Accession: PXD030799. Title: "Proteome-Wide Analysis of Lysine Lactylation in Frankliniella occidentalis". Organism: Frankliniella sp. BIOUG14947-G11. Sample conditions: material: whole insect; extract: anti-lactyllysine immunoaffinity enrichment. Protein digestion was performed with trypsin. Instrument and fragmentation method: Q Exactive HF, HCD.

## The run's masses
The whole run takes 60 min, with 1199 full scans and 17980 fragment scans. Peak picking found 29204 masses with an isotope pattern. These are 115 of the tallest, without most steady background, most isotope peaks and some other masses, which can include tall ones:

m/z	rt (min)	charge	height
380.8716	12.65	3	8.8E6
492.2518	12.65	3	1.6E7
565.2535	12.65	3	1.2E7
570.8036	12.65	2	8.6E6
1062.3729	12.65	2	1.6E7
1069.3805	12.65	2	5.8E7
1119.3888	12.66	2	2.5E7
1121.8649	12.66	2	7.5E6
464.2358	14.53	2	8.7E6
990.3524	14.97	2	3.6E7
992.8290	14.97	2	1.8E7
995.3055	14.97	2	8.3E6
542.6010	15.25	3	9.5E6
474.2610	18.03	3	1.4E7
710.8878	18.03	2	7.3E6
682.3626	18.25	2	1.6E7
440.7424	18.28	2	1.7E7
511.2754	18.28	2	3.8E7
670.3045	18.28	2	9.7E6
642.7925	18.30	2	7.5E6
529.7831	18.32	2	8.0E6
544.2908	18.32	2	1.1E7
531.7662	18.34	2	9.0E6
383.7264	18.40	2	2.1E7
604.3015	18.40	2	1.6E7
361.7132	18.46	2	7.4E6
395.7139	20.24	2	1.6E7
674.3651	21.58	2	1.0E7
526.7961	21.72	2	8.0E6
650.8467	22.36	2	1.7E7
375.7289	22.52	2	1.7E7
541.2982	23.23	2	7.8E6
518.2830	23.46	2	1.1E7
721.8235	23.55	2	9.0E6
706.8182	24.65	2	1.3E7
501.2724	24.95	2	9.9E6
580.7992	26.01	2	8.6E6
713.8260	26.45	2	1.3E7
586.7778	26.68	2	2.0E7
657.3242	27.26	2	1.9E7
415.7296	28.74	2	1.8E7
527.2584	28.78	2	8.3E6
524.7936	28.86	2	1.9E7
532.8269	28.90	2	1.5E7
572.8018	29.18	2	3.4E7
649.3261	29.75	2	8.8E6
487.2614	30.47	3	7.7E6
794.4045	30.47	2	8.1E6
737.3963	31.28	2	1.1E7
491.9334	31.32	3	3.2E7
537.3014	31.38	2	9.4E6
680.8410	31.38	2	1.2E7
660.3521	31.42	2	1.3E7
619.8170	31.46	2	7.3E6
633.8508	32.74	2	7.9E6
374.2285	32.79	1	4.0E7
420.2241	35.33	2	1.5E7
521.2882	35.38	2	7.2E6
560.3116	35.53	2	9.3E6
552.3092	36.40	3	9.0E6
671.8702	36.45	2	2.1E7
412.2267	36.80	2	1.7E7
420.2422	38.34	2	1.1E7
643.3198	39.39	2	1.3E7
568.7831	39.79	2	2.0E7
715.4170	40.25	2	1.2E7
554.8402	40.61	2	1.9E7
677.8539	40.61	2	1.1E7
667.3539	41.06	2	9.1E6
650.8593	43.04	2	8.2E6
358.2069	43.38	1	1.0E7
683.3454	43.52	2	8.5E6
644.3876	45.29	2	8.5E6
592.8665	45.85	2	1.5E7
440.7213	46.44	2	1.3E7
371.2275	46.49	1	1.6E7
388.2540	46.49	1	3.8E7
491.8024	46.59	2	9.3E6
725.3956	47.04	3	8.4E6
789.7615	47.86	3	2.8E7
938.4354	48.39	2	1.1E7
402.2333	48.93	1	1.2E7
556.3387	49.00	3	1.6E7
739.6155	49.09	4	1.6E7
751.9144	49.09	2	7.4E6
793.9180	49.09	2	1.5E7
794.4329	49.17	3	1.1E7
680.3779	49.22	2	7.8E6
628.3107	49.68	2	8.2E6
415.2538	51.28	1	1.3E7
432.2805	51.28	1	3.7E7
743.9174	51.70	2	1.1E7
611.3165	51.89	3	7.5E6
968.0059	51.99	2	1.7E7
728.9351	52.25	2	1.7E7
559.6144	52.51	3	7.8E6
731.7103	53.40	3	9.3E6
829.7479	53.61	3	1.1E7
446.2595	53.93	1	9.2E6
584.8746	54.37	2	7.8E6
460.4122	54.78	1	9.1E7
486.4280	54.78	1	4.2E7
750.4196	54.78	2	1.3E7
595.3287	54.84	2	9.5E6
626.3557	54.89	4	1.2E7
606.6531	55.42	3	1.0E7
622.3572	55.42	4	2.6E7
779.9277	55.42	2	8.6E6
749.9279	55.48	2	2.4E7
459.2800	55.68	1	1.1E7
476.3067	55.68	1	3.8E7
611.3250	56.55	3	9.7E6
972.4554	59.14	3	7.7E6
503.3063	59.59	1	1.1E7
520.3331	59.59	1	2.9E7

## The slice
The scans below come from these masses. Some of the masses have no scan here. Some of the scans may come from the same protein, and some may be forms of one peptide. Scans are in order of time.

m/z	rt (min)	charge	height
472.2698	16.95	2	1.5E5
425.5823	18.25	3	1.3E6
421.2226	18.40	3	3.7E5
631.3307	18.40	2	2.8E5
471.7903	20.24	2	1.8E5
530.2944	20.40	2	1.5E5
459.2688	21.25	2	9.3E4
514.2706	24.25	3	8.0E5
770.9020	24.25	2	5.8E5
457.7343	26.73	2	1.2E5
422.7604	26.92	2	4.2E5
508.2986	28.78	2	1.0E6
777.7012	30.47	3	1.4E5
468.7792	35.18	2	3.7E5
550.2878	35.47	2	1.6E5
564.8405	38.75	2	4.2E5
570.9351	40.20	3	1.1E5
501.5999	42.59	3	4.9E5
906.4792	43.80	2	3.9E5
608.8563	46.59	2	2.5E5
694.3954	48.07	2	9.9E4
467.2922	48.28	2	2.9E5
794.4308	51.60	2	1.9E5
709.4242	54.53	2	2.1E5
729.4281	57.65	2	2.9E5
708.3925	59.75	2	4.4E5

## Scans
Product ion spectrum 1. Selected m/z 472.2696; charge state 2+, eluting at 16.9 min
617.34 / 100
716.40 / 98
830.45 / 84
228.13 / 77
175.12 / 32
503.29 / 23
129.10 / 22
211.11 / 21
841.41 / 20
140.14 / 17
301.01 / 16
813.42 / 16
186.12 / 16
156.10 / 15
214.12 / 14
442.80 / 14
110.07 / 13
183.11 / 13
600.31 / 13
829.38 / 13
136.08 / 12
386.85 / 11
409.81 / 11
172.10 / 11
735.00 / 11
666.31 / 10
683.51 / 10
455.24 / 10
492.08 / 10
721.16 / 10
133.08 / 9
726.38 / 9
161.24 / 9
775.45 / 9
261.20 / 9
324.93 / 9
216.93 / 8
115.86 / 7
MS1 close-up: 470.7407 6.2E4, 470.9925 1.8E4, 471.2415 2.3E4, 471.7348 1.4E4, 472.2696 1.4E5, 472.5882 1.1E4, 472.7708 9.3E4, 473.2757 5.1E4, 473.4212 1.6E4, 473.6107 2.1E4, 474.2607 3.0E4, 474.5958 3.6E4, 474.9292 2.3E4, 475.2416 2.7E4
Peptide matches:
1) INVNQK[+72.0211]R 90%
From: 60S ribosomal protein L4 (LOC113205950, A0A6J1SE25, Frankliniella occidentalis)
Assignments:
175.12 y1
186.12 int(NV-CO)
211.11 b2-NH3
214.12 int(NV)
228.13 b2
503.29 y3
600.31 y4-NH3
617.34 y4
716.40 y5
813.42 y6-NH3
830.45 y6

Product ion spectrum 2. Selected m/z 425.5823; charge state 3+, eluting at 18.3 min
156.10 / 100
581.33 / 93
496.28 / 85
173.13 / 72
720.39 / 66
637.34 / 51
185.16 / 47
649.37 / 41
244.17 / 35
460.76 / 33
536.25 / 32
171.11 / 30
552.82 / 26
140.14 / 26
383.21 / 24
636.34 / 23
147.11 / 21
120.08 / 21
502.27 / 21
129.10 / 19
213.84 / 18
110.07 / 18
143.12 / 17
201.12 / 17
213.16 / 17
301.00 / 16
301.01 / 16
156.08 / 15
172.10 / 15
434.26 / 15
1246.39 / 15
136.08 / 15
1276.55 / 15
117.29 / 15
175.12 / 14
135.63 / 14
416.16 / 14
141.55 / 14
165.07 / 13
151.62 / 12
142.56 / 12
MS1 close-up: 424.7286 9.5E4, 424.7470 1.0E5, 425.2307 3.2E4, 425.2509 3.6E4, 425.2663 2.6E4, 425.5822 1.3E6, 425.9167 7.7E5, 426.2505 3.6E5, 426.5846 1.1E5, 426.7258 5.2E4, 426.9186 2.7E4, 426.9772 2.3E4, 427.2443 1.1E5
Peptide matches:
1) LGLAK[+72.0211]SIHHAR 90%
From: Small ribosomal subunit protein uS4 (LOC113209073, A0A6J1SLM3, Frankliniella occidentalis)
Assignments:
110.07 Imm-H
143.12 a2
171.11 b2
175.12 y1
383.21 y3
460.76 y7^2
496.28 y8^2
552.82 y9^2
581.33 y10^2
720.39 y6

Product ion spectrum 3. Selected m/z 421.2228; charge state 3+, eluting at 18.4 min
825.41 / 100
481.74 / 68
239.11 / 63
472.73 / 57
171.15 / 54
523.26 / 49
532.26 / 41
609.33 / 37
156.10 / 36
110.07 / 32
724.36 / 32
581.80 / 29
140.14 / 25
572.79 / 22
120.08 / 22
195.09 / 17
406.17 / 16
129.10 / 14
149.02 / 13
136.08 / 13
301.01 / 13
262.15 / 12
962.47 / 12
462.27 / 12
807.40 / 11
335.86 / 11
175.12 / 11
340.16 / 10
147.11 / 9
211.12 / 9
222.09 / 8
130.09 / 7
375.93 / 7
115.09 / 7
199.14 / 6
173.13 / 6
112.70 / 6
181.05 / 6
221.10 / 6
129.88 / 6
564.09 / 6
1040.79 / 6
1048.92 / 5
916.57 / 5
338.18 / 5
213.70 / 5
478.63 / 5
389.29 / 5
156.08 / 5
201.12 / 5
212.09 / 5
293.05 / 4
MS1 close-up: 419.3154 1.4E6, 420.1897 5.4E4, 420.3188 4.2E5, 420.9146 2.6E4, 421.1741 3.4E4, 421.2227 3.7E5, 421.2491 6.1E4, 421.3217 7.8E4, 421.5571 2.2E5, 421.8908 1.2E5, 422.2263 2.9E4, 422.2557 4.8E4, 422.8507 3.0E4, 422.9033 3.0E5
Peptide matches:
1) VVTHTDFK[+72.0211]SR 90%
From: Trifunctional purine biosynthetic protein adenosine-3 (LOC113209951, A0A9C6U940, Frankliniella occidentalis)
Assignments:
110.07 Imm-H
120.08 Imm-F
171.15 a2
173.13 int(VT-CO)
175.12 y1
199.14 b2
201.12 int(VT)
211.12 int(TH-CO)
221.10 int(TH-H2O)
239.11 int(TH)
262.15 y2
338.18 int(VTH)
340.16 int(THT)
462.27 y3
472.73 y7-H2O^2
481.74 y7^2
523.26 y8-H2O^2
532.26 y8^2
572.79 y9-H2O^2
581.80 y9^2
609.33 y4
724.36 y5
807.40 y6-H2O
825.41 y6
962.47 y7

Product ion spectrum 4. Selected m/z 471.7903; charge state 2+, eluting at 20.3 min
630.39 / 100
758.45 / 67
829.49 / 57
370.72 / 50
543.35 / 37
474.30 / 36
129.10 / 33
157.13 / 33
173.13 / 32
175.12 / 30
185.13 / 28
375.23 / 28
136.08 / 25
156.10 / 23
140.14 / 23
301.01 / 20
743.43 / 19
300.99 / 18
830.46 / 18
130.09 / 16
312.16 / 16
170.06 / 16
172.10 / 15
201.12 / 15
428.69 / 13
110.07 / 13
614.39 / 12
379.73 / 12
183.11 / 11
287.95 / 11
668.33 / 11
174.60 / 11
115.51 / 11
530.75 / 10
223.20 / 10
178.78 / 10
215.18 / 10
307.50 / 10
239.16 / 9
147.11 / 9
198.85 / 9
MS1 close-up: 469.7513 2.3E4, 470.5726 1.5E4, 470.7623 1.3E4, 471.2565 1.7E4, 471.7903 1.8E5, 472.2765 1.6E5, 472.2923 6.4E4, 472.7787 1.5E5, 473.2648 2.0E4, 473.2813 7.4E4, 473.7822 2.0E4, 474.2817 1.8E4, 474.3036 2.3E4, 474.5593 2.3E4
Peptide matches:
1) IAQGVVK[+72.0211]R 90%
From: Aldo-keto reductase family 1 member B1-like (LOC113214979, A0A6J1TAI7, Frankliniella occidentalis)
Assignments:
157.13 a2
175.12 y1
185.13 b2
375.23 y2
379.73 y6^2
474.30 y3
630.39 y5
758.45 y6
829.49 y7

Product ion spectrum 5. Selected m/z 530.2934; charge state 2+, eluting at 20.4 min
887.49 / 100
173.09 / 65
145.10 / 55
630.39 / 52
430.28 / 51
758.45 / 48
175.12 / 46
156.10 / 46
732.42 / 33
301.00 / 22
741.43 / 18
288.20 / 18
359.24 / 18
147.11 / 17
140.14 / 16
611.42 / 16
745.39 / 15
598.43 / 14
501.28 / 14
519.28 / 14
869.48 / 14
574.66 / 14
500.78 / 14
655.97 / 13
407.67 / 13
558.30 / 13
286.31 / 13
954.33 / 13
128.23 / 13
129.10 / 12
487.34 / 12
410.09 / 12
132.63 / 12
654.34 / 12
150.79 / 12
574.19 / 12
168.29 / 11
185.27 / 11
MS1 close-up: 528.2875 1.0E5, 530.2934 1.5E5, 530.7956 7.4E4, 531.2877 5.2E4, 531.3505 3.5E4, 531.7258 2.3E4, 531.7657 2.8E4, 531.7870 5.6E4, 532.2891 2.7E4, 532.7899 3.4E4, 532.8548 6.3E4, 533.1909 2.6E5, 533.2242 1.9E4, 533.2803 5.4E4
Peptide matches:
1) TAEQK[+72.0211]AALR 90%
From: 60S ribosomal protein L4 (LOC113205950, A0A6J1SE25, Frankliniella occidentalis)
Assignments:
145.10 a2
173.09 b2
175.12 y1
288.20 y2
359.24 y3
430.28 y4
630.39 y5
741.43 y6-NH3
758.45 y6
869.48 y7-H2O
887.49 y7

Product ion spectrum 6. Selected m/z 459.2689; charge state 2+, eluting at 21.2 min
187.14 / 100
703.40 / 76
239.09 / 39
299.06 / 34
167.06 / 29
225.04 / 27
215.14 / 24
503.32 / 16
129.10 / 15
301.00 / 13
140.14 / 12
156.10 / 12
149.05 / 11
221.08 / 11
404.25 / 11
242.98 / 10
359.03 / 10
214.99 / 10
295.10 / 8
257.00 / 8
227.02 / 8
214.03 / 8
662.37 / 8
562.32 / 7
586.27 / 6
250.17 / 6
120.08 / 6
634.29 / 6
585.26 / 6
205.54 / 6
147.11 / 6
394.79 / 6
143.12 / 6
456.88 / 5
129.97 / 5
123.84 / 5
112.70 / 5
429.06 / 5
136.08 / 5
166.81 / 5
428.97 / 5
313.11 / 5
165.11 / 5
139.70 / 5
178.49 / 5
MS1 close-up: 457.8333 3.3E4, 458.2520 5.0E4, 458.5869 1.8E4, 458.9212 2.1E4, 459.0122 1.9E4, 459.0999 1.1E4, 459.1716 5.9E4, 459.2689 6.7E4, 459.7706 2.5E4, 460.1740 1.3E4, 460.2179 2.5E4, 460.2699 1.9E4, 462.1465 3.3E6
Peptide matches:
1) TIAEVGK[+72.0211]K 90%
From: Aldo-keto reductase family 1 member B1-like (LOC113214979, A0A6J1TAI7, Frankliniella occidentalis)
Assignments:
129.10 y1-H2O
147.11 y1
187.14 a2
215.14 b2
404.25 y3
503.32 y4
703.40 y6

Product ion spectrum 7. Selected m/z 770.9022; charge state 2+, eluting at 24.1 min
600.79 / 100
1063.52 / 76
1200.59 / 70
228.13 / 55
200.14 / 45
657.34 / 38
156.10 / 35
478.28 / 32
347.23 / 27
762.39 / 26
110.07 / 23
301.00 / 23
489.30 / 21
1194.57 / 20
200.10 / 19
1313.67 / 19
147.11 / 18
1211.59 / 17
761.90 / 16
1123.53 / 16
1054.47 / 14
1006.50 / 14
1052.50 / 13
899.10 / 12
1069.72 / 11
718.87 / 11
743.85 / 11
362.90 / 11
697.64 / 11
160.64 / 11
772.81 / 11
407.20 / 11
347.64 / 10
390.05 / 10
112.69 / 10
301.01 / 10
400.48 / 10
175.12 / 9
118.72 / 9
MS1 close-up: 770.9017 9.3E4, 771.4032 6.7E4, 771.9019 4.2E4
Peptide matches:
1) NIIHGSDSVEAAK[+72.0211]K 85%
From: Nucleoside diphosphate kinase (LOC113205484, A0A6J1S7C4, Frankliniella occidentalis)
Assignments:
110.07 Imm-H
147.11 y1
200.14 a2
228.13 b2
347.23 y2
478.28 b4
489.30 y4
600.79 y11^2
657.34 y12^2
761.90 p-H2O^2
762.39 p-NH3^2
1006.50 y9
1052.50 b10
1063.52 y10
1123.53 b11
1194.57 b12
1200.59 y11
1313.67 y12

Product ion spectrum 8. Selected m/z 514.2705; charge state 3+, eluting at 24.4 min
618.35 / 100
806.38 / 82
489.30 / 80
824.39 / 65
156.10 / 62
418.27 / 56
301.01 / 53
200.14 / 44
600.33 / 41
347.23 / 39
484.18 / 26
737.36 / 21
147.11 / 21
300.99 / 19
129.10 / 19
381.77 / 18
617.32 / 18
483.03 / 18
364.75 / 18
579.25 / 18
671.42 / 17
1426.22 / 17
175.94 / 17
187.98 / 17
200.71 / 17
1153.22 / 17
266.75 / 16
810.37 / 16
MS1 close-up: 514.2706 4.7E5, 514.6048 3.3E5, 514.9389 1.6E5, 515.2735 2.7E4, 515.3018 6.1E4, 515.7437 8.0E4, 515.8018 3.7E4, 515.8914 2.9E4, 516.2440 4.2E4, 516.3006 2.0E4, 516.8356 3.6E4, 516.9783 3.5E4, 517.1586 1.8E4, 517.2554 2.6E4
The same neutral mass as scan 7, at another charge and at about the same time. Shared peaks include scan 7's y1, y2 and y4.
Peptide matches:
1) NIIHGSDSVEAAK[+72.0211]K 75%
From: Nucleoside diphosphate kinase (LOC113205484, A0A6J1S7C4, Frankliniella occidentalis), if the peptide is right
Assignments:
129.10 y1-H2O
147.11 y1
200.14 a2
347.23 y2
418.27 y3
489.30 y4
600.33 y5-H2O
618.35 y5
737.36 b7
806.38 b8-H2O
824.39 b8

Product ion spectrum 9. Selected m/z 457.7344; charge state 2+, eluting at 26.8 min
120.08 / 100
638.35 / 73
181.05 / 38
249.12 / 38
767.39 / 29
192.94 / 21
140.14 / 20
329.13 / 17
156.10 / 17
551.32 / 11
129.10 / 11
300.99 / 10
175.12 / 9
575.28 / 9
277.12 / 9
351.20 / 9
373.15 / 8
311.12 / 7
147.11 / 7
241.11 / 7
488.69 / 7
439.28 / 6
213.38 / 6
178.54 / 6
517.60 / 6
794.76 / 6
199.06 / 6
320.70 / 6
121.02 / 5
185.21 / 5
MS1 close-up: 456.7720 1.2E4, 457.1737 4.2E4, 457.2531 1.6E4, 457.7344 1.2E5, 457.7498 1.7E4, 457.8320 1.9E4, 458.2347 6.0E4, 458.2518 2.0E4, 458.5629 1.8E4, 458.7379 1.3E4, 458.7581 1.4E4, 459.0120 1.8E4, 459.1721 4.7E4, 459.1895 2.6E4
Peptide matches:
1) FESK[+72.0211]GFK 90%
From: Nucleoside diphosphate kinase (LOC113205484, A0A6J1S7C4, Frankliniella occidentalis)
Assignments:
120.08 Imm-F
129.10 y1-H2O
147.11 y1
249.12 a2
277.12 b2
351.20 y3
551.32 y4
638.35 y5
767.39 y6

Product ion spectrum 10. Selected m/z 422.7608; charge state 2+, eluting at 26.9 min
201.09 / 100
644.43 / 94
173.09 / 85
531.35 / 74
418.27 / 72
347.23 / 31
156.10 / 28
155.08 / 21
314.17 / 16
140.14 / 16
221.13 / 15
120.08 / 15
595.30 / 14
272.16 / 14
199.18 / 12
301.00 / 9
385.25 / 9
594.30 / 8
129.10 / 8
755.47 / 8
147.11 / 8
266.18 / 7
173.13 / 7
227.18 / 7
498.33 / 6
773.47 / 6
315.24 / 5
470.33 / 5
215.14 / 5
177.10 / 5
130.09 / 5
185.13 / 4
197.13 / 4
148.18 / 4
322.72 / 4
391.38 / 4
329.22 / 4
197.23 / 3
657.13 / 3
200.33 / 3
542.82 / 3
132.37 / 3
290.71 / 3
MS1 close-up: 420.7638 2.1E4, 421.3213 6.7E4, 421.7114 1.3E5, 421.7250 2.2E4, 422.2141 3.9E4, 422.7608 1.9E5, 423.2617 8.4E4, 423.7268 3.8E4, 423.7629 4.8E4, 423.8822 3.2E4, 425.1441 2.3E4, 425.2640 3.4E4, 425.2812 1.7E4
Peptide matches:
1) AELLAK[+72.0211]K 90%
From: 60S ribosomal protein L4 (LOC113205950, A0A6J1SE25, Frankliniella occidentalis)
Assignments:
129.10 y1-H2O
130.09 y1-NH3
147.11 y1
173.09 a2
185.13 int(LA)
199.18 int(LL-CO)
201.09 b2
227.18 int(LL)
266.18 y4^2
272.16 int(AK[+72.0211])
314.17 b3
322.72 y5^2
329.22 y2-H2O
347.23 y2
385.25 int(LAK[+72.0211])
418.27 y3
498.33 int(LLAK[+72.0211])
531.35 y4
644.43 y5
755.47 y6-H2O
773.47 y6

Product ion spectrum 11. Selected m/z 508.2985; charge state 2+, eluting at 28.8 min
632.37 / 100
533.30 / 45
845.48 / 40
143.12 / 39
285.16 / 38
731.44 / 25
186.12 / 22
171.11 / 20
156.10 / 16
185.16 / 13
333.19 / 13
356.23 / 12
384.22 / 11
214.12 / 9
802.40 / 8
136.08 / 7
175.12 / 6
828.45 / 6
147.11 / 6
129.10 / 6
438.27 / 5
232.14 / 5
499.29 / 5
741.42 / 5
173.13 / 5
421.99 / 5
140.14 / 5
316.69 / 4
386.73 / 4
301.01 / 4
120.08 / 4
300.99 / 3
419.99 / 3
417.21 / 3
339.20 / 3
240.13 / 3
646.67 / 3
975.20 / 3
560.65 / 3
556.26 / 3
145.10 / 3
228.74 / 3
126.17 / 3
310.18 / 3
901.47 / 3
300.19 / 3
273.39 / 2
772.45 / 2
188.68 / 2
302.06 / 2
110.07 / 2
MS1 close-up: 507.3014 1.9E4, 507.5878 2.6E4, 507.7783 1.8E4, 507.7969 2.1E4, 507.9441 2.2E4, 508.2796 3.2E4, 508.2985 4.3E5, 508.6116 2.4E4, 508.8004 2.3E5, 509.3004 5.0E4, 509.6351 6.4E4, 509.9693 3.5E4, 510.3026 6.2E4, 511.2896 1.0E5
Peptide matches:
1) GLNVVK[+72.0211]TGR 90%
From: Nucleoside diphosphate kinase (LOC113205484, A0A6J1S7C4, Frankliniella occidentalis)
Assignments:
143.12 a2
171.11 b2
175.12 y1
186.12 int(NV-CO)
214.12 int(NV)
232.14 y2
285.16 b3
300.19 int(VK[+72.0211])
316.69 y5^2
333.19 y3
356.23 a4
384.22 b4
499.29 p-H2O^2
533.30 y4
632.37 y5
731.44 y6
828.45 y7-NH3
845.48 y7

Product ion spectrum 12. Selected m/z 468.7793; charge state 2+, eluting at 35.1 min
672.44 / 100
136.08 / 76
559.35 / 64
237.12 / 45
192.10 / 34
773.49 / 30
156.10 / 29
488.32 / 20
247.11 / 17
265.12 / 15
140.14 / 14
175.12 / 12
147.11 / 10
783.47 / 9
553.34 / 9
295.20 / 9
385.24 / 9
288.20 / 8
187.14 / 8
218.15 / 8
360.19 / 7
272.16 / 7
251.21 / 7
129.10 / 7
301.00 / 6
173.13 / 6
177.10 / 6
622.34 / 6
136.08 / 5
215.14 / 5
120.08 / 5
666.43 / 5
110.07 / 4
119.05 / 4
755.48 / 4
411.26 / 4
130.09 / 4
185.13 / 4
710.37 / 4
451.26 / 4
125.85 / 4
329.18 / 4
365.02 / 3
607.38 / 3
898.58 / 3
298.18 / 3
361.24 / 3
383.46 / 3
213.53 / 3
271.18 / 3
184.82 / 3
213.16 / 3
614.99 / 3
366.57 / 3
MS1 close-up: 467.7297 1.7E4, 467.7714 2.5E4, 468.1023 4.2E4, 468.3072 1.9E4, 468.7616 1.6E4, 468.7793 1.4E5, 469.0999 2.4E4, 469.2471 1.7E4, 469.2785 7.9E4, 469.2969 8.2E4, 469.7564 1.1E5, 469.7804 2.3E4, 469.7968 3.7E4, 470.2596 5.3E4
Peptide matches:
1) YTLAK[+72.0211]IR 90%
From: Small ribosomal subunit protein uS4 (LOC113209073, A0A6J1SLM3, Frankliniella occidentalis)
Assignments:
136.08 Imm-Y
175.12 y1
185.13 int(LA)
187.14 int(TL-CO)
215.14 int(TL)
237.12 a2
247.11 b2-H2O
265.12 b2
271.18 y2-NH3
272.16 int(AK[+72.0211])
288.20 y2
360.19 b3-H2O
385.24 int(LAK[+72.0211])
488.32 y3
559.35 y4
672.44 y5
755.48 y6-H2O
773.49 y6

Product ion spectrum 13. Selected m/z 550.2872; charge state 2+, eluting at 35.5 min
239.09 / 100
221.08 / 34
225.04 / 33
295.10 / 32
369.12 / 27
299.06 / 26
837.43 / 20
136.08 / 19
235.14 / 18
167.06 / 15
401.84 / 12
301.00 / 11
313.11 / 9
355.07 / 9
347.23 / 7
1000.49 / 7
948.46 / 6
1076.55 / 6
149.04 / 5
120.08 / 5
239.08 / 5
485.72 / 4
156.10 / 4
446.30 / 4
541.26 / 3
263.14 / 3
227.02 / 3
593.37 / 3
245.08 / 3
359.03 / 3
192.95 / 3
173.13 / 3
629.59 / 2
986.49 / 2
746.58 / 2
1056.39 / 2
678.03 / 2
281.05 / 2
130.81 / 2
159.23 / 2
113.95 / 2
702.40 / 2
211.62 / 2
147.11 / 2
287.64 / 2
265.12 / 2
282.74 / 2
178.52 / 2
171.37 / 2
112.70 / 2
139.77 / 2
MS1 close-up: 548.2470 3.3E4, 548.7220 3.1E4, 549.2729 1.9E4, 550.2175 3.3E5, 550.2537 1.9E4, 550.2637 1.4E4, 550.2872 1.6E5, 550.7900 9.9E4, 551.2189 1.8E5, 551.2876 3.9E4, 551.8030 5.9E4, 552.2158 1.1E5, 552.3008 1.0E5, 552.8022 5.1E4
Peptide matches:
1) VYDEFVK[+72.0211]K 70%
From: Aldehyde dehydrogenase 1A1 (LOC113206847, A0A6J1SCW7, Frankliniella occidentalis), if the peptide is right
Assignments:
120.08 Imm-F
136.08 Imm-Y
147.11 y1
235.14 a2
263.14 b2
347.23 y2
446.30 y3
593.37 y4
837.43 y6
1000.49 y7

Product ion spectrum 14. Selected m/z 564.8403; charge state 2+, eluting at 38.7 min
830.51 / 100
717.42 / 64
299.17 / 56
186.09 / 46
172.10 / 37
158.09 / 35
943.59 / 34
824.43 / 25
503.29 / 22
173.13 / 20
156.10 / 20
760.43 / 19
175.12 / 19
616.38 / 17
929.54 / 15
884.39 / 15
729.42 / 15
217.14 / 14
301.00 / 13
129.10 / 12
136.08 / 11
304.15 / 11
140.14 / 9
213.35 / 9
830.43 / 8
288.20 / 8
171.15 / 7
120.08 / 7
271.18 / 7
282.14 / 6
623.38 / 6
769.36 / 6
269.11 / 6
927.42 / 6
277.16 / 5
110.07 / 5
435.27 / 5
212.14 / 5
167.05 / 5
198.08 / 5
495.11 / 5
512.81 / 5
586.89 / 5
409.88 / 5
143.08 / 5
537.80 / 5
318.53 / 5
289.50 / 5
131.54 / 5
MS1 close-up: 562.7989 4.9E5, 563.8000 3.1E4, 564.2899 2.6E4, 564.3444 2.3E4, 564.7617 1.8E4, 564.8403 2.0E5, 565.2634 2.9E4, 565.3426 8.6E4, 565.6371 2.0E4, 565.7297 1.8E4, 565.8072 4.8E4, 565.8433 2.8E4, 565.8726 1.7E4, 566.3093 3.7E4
Peptide matches:
1) NAILTIQK[+72.0211]R 90%
From: 60S ribosomal protein L4 (LOC113205950, A0A6J1SE25, Frankliniella occidentalis)
Assignments:
158.09 a2
175.12 y1
186.09 b2
271.18 a3
282.14 b3-NH3
299.17 b3
503.29 y3
616.38 y4
717.42 y5
830.51 y6
943.59 y7

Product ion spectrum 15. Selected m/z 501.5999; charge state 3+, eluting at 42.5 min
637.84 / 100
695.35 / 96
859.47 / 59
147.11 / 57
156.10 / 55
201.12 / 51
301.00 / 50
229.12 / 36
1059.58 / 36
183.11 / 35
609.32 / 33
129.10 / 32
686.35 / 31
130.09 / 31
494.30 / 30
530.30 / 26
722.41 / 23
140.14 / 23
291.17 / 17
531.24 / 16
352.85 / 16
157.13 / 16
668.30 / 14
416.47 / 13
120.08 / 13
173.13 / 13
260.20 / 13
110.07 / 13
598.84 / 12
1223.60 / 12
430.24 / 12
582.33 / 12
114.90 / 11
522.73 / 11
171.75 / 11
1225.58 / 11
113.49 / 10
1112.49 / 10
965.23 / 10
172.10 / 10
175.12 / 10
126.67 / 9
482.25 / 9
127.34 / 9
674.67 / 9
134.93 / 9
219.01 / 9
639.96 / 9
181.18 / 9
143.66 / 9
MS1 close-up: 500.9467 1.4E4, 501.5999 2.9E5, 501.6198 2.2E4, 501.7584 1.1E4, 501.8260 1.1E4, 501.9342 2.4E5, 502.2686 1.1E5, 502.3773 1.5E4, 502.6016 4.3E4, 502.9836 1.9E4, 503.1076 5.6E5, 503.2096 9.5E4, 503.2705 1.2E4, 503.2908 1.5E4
Peptide matches:
1) LDSQK[+72.0211]HIDFSLK 90%
From: Small ribosomal subunit protein uS4 (LOC113209073, A0A6J1SLM3, Frankliniella occidentalis)
Assignments:
110.07 Imm-H
120.08 Imm-F
129.10 y1-H2O
130.09 y1-NH3
147.11 y1
201.12 a2
229.12 b2
260.20 y2
430.24 y7^2
494.30 y4
530.30 y8^2
531.24 int(DSQK[+72.0211])
609.32 y5
637.84 y10^2
686.35 y11-H2O^2
695.35 y11^2
722.41 y6
859.47 y7
1059.58 y8
1225.58 b10-H2O

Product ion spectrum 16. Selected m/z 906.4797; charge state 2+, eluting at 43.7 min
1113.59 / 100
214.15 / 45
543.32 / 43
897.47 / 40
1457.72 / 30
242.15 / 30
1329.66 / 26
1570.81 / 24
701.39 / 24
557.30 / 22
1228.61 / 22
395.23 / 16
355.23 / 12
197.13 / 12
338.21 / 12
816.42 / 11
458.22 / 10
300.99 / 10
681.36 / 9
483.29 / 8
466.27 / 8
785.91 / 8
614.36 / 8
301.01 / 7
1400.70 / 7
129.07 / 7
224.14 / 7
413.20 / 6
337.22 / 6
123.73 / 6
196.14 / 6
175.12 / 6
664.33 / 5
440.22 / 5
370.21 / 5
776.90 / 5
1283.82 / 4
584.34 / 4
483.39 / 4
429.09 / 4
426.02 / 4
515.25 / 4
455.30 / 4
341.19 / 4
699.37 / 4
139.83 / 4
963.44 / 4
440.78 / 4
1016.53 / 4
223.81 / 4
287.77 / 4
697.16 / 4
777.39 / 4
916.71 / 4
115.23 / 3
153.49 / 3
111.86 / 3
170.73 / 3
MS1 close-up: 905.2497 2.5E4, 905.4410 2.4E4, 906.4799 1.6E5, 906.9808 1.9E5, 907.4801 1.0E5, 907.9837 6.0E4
Peptide matches:
1) QILGATDPK[+72.0211]DSAPGTIR 90%
From: Nucleoside diphosphate kinase (LOC113205484, A0A6J1S7C4, Frankliniella occidentalis)
Assignments:
129.07 int(GA)
175.12 y1
214.15 a2
224.14 b2-H2O
242.15 b2
337.22 b3-H2O
338.21 b3-NH3
355.23 b3
395.23 b4-NH3
413.20 int(DPK[+72.0211])
455.30 a5
466.27 b5-NH3
483.29 b5
543.32 y5
557.30 y10^2
584.34 b6
614.36 y6
681.36 b7-H2O
699.37 b7
701.39 y7
776.90 y15-H2O^2
777.39 y15-NH3^2
785.91 y15^2
816.42 y8
897.47 p-H2O^2
1016.53 y9
1113.59 y10
1228.61 y11
1329.66 y12
1400.70 y13
1457.72 y14
1570.81 y15

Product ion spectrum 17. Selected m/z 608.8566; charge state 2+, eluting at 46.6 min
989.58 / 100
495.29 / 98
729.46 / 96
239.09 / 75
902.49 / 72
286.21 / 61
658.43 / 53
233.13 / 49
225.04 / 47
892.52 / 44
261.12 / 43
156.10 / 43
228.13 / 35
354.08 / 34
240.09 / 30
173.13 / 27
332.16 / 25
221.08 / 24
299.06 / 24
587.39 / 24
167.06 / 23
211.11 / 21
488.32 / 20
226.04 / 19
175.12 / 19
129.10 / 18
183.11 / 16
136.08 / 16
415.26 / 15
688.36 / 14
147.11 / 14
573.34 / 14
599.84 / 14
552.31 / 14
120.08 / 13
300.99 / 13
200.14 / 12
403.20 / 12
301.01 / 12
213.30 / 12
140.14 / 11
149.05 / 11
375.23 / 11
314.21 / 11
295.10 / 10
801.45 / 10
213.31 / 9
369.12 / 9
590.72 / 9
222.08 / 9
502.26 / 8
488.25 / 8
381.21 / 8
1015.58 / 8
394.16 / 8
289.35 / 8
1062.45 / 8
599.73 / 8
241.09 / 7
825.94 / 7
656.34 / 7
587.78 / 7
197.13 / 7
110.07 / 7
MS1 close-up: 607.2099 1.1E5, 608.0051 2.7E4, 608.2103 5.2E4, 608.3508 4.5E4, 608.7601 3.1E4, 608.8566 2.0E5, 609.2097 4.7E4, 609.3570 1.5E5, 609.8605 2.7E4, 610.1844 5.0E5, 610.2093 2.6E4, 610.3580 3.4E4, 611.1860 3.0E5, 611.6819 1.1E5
Peptide matches:
1) LNPYAAVLK[+72.0211]R 90%
From: 60S ribosomal protein L4 (LOC113205950, A0A6J1SE25, Frankliniella occidentalis)
Assignments:
136.08 Imm-Y
175.12 y1
200.14 a2
211.11 b2-NH3
228.13 b2
332.16 int(PYA)
375.23 y2
403.20 int(PYAA)
488.25 b4
488.32 y3
495.29 y8^2
502.26 int(PYAAV)
587.39 y4
658.43 y5
729.46 y6
892.52 y7
989.58 y8

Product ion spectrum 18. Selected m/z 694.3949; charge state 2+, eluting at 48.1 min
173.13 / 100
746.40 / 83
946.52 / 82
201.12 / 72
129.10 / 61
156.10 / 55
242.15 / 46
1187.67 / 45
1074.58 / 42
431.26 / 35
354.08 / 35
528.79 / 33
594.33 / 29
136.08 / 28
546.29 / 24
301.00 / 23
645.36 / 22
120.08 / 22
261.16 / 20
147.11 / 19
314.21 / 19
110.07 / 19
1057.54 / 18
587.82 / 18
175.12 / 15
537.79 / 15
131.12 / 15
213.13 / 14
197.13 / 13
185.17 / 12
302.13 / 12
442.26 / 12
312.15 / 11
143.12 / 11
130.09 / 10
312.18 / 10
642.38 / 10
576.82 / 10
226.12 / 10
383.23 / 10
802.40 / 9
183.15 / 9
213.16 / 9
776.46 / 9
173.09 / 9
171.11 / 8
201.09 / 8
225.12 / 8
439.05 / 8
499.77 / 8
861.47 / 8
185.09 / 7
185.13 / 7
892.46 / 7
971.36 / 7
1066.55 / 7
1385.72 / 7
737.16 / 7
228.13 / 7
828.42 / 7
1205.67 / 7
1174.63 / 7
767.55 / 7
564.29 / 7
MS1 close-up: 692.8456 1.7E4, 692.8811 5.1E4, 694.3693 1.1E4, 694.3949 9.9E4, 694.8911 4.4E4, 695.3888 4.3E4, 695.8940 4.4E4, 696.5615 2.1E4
Peptide matches:
1) SILQK[+72.0211]TVDGLNK 90%
From: Trifunctional purine biosynthetic protein adenosine-3 (LOC113209951, A0A9C6U940, Frankliniella occidentalis)
Assignments:
129.10 y1-H2O
130.09 y1-NH3
143.12 int(GL-CO)
147.11 y1
171.11 int(GL)
173.13 a2
201.12 b2
228.13 int(LN)
242.15 int(LQ)
261.16 y2
314.21 b3
431.26 y4
442.26 b4
528.79 y9-H2O^2
537.79 y9^2
546.29 y5
594.33 y10^2
642.38 b5
645.36 y6
746.40 y7
946.52 y8
1057.54 y9-NH3
1074.58 y9
1187.67 y10

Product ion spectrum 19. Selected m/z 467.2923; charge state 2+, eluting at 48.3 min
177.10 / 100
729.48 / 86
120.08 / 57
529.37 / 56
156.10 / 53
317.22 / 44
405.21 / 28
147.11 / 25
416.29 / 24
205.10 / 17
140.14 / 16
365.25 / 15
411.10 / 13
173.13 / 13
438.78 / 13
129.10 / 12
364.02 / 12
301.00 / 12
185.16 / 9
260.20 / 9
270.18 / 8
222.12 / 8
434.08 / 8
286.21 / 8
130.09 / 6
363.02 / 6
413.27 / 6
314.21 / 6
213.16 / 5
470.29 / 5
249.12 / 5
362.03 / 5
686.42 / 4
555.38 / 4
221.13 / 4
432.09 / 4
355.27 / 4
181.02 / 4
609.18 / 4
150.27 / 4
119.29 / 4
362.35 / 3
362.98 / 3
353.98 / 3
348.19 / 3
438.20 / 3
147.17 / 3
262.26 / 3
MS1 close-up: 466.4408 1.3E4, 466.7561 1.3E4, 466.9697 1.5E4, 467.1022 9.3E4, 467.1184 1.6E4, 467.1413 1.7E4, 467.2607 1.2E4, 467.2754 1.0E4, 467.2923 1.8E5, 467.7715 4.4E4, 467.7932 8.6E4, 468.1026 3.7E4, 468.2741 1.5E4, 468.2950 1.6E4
Peptide matches:
1) GFK[+72.0211]LVGLK 90%
From: Nucleoside diphosphate kinase (LOC113205484, A0A6J1S7C4, Frankliniella occidentalis)
Assignments:
120.08 Imm-F
129.10 y1-H2O
130.09 y1-NH3
147.11 y1
177.10 a2
185.16 int(LV-CO)
205.10 b2
213.16 int(LV)
260.20 y2
270.18 int(LVG)
286.21 int(K[+72.0211]L-CO)
314.21 int(K[+72.0211]L)
317.22 y3
348.19 int(FK[+72.0211])
365.25 y6^2
405.21 b3
413.27 int(K[+72.0211]LV)
416.29 y4
438.78 y7^2
470.29 int(K[+72.0211]LVG)
529.37 y5
729.48 y6

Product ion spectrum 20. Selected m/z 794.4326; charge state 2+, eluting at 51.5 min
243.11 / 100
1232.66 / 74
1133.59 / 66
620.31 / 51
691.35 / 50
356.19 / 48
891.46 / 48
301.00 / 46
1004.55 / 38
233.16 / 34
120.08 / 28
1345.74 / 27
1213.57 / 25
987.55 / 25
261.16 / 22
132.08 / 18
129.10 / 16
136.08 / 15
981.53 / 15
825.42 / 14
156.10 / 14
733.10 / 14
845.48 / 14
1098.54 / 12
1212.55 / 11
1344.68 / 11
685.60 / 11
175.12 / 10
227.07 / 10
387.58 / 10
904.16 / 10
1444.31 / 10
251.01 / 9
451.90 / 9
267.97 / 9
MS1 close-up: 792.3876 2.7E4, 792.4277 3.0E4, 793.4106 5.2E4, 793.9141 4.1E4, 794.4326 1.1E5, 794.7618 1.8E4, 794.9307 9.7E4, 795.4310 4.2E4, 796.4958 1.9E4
Peptide matches:
1) NQIVELK[+72.0211]APSGFGR 90%
From: Uncharacterized protein LOC113217885 (LOC113217885, A0A6J1TKB4, Frankliniella occidentalis)
Assignments:
120.08 Imm-F
175.12 y1
243.11 b2
356.19 b3
620.31 y6
691.35 y7
891.46 y8
1004.55 y9
1133.59 y10
1232.66 y11
1345.74 y12

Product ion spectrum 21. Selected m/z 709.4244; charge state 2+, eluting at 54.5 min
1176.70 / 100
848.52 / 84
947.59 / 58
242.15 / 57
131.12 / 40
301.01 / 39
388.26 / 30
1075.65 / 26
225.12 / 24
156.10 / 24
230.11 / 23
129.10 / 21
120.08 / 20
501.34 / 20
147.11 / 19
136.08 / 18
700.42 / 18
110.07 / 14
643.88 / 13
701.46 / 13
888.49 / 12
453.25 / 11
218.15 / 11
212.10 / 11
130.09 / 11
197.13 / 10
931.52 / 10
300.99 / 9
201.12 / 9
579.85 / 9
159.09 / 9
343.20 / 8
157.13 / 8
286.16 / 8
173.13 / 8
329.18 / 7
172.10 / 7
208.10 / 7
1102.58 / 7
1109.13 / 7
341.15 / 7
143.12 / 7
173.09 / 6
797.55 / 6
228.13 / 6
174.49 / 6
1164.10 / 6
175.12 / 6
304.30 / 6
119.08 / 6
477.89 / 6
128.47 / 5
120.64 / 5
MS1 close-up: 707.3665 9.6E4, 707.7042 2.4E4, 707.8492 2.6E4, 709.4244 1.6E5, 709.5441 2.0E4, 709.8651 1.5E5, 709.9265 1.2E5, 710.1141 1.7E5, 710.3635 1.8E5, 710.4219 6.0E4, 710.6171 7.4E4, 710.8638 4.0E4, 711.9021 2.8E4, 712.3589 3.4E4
Peptide matches:
1) LQTQVFK[+72.0211]LGLAK 90%
From: Small ribosomal subunit protein uS4 (LOC113209073, A0A6J1SLM3, Frankliniella occidentalis)
Assignments:
120.08 Imm-F
129.10 y1-H2O
130.09 y1-NH3
147.11 y1
201.12 y2-NH3
212.10 int(QT-H2O)
218.15 y2
225.12 b2-NH3
228.13 int(QV)
230.11 int(QT)
242.15 b2
329.18 int(TQV)
343.20 b3
388.26 y4
453.25 b4-H2O
501.34 y5
579.85 y10-H2O^2
643.88 y11-H2O^2
700.42 p-H2O^2
701.46 y6
848.52 y7
947.59 y8
1075.65 y9
1176.70 y10

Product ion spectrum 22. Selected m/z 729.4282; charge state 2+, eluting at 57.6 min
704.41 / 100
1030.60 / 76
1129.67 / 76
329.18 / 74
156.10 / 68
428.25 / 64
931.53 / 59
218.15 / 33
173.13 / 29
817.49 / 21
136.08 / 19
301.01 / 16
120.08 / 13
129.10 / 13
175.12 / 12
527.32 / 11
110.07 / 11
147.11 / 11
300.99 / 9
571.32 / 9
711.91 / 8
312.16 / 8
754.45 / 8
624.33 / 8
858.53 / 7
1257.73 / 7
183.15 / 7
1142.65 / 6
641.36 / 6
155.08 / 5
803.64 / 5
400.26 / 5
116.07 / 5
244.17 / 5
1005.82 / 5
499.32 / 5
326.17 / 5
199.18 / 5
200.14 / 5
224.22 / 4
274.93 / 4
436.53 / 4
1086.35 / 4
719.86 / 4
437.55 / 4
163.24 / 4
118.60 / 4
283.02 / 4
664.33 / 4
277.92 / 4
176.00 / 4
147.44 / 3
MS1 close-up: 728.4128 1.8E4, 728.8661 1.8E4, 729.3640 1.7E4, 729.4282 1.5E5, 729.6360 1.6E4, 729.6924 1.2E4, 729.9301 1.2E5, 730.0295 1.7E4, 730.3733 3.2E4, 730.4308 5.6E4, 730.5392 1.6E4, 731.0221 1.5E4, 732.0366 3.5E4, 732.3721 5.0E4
Peptide matches:
1) K[+72.0211]QVVNIPSFVVR 90%
From: Small ribosomal subunit protein uS4 (LOC113209073, A0A6J1SLM3, Frankliniella occidentalis)
Assignments:
120.08 Imm-F
173.13 a1
175.12 y1
312.16 b2-NH3
329.18 b2
400.26 a3
428.25 b3
499.32 a4
527.32 b4
624.33 b5-NH3
641.36 b5
704.41 y6
754.45 b6
817.49 y7
931.53 y8
1030.60 y9
1129.67 y10
1257.73 y11

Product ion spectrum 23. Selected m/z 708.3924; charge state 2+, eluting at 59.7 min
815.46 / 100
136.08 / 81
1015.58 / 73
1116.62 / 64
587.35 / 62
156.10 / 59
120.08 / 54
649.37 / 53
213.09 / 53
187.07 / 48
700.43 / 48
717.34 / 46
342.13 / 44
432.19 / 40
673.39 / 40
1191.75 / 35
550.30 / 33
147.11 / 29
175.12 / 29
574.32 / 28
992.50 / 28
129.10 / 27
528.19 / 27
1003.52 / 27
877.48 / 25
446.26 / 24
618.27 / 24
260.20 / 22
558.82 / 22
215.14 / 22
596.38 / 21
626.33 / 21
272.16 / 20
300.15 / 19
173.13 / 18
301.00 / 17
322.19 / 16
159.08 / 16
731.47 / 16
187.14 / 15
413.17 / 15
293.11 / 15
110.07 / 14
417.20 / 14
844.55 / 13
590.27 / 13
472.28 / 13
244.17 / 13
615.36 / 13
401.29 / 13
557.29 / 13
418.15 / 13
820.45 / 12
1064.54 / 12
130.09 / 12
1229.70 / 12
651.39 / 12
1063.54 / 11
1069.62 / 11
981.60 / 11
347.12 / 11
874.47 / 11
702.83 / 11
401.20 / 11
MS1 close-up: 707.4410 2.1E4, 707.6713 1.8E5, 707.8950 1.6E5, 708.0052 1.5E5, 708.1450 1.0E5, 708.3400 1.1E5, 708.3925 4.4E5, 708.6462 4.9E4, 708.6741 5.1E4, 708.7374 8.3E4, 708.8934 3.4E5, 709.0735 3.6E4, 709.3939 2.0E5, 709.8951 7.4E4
Peptide matches:
1) GELTK[+72.0211]DIGELIR 90%
From: Ferritin (LOC113210291, A0A6J1SSY8, Frankliniella occidentalis)
Assignments:
159.08 a2
175.12 y1
187.07 b2
272.16 a3
300.15 b3
401.20 b4
401.29 y3
417.20 int(TK[+72.0211]D)
550.30 y9-NH3^2
558.82 y9^2
587.35 y5
615.36 y10^2
700.43 y6
815.46 y7
1015.58 y8
1116.62 y9
1229.70 y10

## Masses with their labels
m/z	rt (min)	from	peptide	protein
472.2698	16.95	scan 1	INVNQK[+72.0211]R	60S ribosomal protein L4 (A0A6J1SE25)
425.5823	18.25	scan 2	LGLAK[+72.0211]SIHHAR	Small ribosomal subunit protein uS4 (A0A6J1SLM3)
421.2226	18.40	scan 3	VVTHTDFK[+72.0211]SR	Trifunctional purine biosynthetic protein adenosine-3 (A0A9C6U940)
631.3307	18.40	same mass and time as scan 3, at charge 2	VVTHTDFK[+72.0211]SR	Trifunctional purine biosynthetic protein adenosine-3 (A0A9C6U940)
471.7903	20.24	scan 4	IAQGVVK[+72.0211]R	Aldo-keto reductase family 1 member B1-like (A0A6J1TAI7)
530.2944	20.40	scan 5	TAEQK[+72.0211]AALR	60S ribosomal protein L4 (A0A6J1SE25)
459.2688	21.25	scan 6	TIAEVGK[+72.0211]K	Aldo-keto reductase family 1 member B1-like (A0A6J1TAI7)
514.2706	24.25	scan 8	NIIHGSDSVEAAK[+72.0211]K (uncertain)	Nucleoside diphosphate kinase (A0A6J1S7C4), if the peptide is right
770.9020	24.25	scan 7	NIIHGSDSVEAAK[+72.0211]K	Nucleoside diphosphate kinase (A0A6J1S7C4)
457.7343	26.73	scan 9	FESK[+72.0211]GFK	Nucleoside diphosphate kinase (A0A6J1S7C4)
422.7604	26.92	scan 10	AELLAK[+72.0211]K	60S ribosomal protein L4 (A0A6J1SE25)
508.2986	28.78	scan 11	GLNVVK[+72.0211]TGR	Nucleoside diphosphate kinase (A0A6J1S7C4)
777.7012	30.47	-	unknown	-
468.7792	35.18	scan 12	YTLAK[+72.0211]IR	Small ribosomal subunit protein uS4 (A0A6J1SLM3)
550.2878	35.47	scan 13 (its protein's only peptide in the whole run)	VYDEFVK[+72.0211]K (uncertain)	Aldehyde dehydrogenase 1A1 (A0A6J1SCW7), if the peptide is right (rests on one peptide)
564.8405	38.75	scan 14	NAILTIQK[+72.0211]R	60S ribosomal protein L4 (A0A6J1SE25)
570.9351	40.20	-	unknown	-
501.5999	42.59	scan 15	LDSQK[+72.0211]HIDFSLK	Small ribosomal subunit protein uS4 (A0A6J1SLM3)
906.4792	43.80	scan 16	QILGATDPK[+72.0211]DSAPGTIR	Nucleoside diphosphate kinase (A0A6J1S7C4)
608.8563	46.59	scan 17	LNPYAAVLK[+72.0211]R	60S ribosomal protein L4 (A0A6J1SE25)
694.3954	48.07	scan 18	SILQK[+72.0211]TVDGLNK	Trifunctional purine biosynthetic protein adenosine-3 (A0A9C6U940)
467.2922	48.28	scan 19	GFK[+72.0211]LVGLK	Nucleoside diphosphate kinase (A0A6J1S7C4)
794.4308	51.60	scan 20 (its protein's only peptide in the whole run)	NQIVELK[+72.0211]APSGFGR	Uncharacterized protein LOC113217885 (A0A6J1TKB4) (rests on one peptide)
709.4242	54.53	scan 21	LQTQVFK[+72.0211]LGLAK	Small ribosomal subunit protein uS4 (A0A6J1SLM3)
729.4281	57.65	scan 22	K[+72.0211]QVVNIPSFVVR	Small ribosomal subunit protein uS4 (A0A6J1SLM3)
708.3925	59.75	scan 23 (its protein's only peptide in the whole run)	GELTK[+72.0211]DIGELIR	Ferritin (A0A6J1SSY8) (rests on one peptide)

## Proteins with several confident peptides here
- Scans 1, 5, 10, 14 and 17: 5 peptides of 60S ribosomal protein L4 (LOC113205950, A0A6J1SE25, Frankliniella occidentalis). These scans cover residues 117-123, 330-348, 353-359 and 394-402 of its 425 residues.
- Scans 2, 12, 15, 21 and 22: 5 peptides of Small ribosomal subunit protein uS4 (LOC113209073, A0A6J1SLM3, Frankliniella occidentalis). These scans cover residues 49-55, 111-128 and 140-163 of its 195 residues.
- Scans 3 and 18: 2 peptides of Trifunctional purine biosynthetic protein adenosine-3 (LOC113209951, A0A9C6U940, Frankliniella occidentalis). These scans cover residues 257-268 and 870-879 of its 1017 residues.
- Scans 4 and 6: 2 peptides of Aldo-keto reductase family 1 member B1-like (LOC113214979, A0A6J1TAI7, Frankliniella occidentalis). These scans cover residues 77-84 and 245-252 of its 324 residues.
- Scans 7, 9, 11, 16 and 19: 5 peptides of Nucleoside diphosphate kinase (LOC113205484, A0A6J1S7C4, Frankliniella occidentalis). These scans cover residues 29-40, 81-106 and 116-129 of its 153 residues. Scan 8 may belong here too.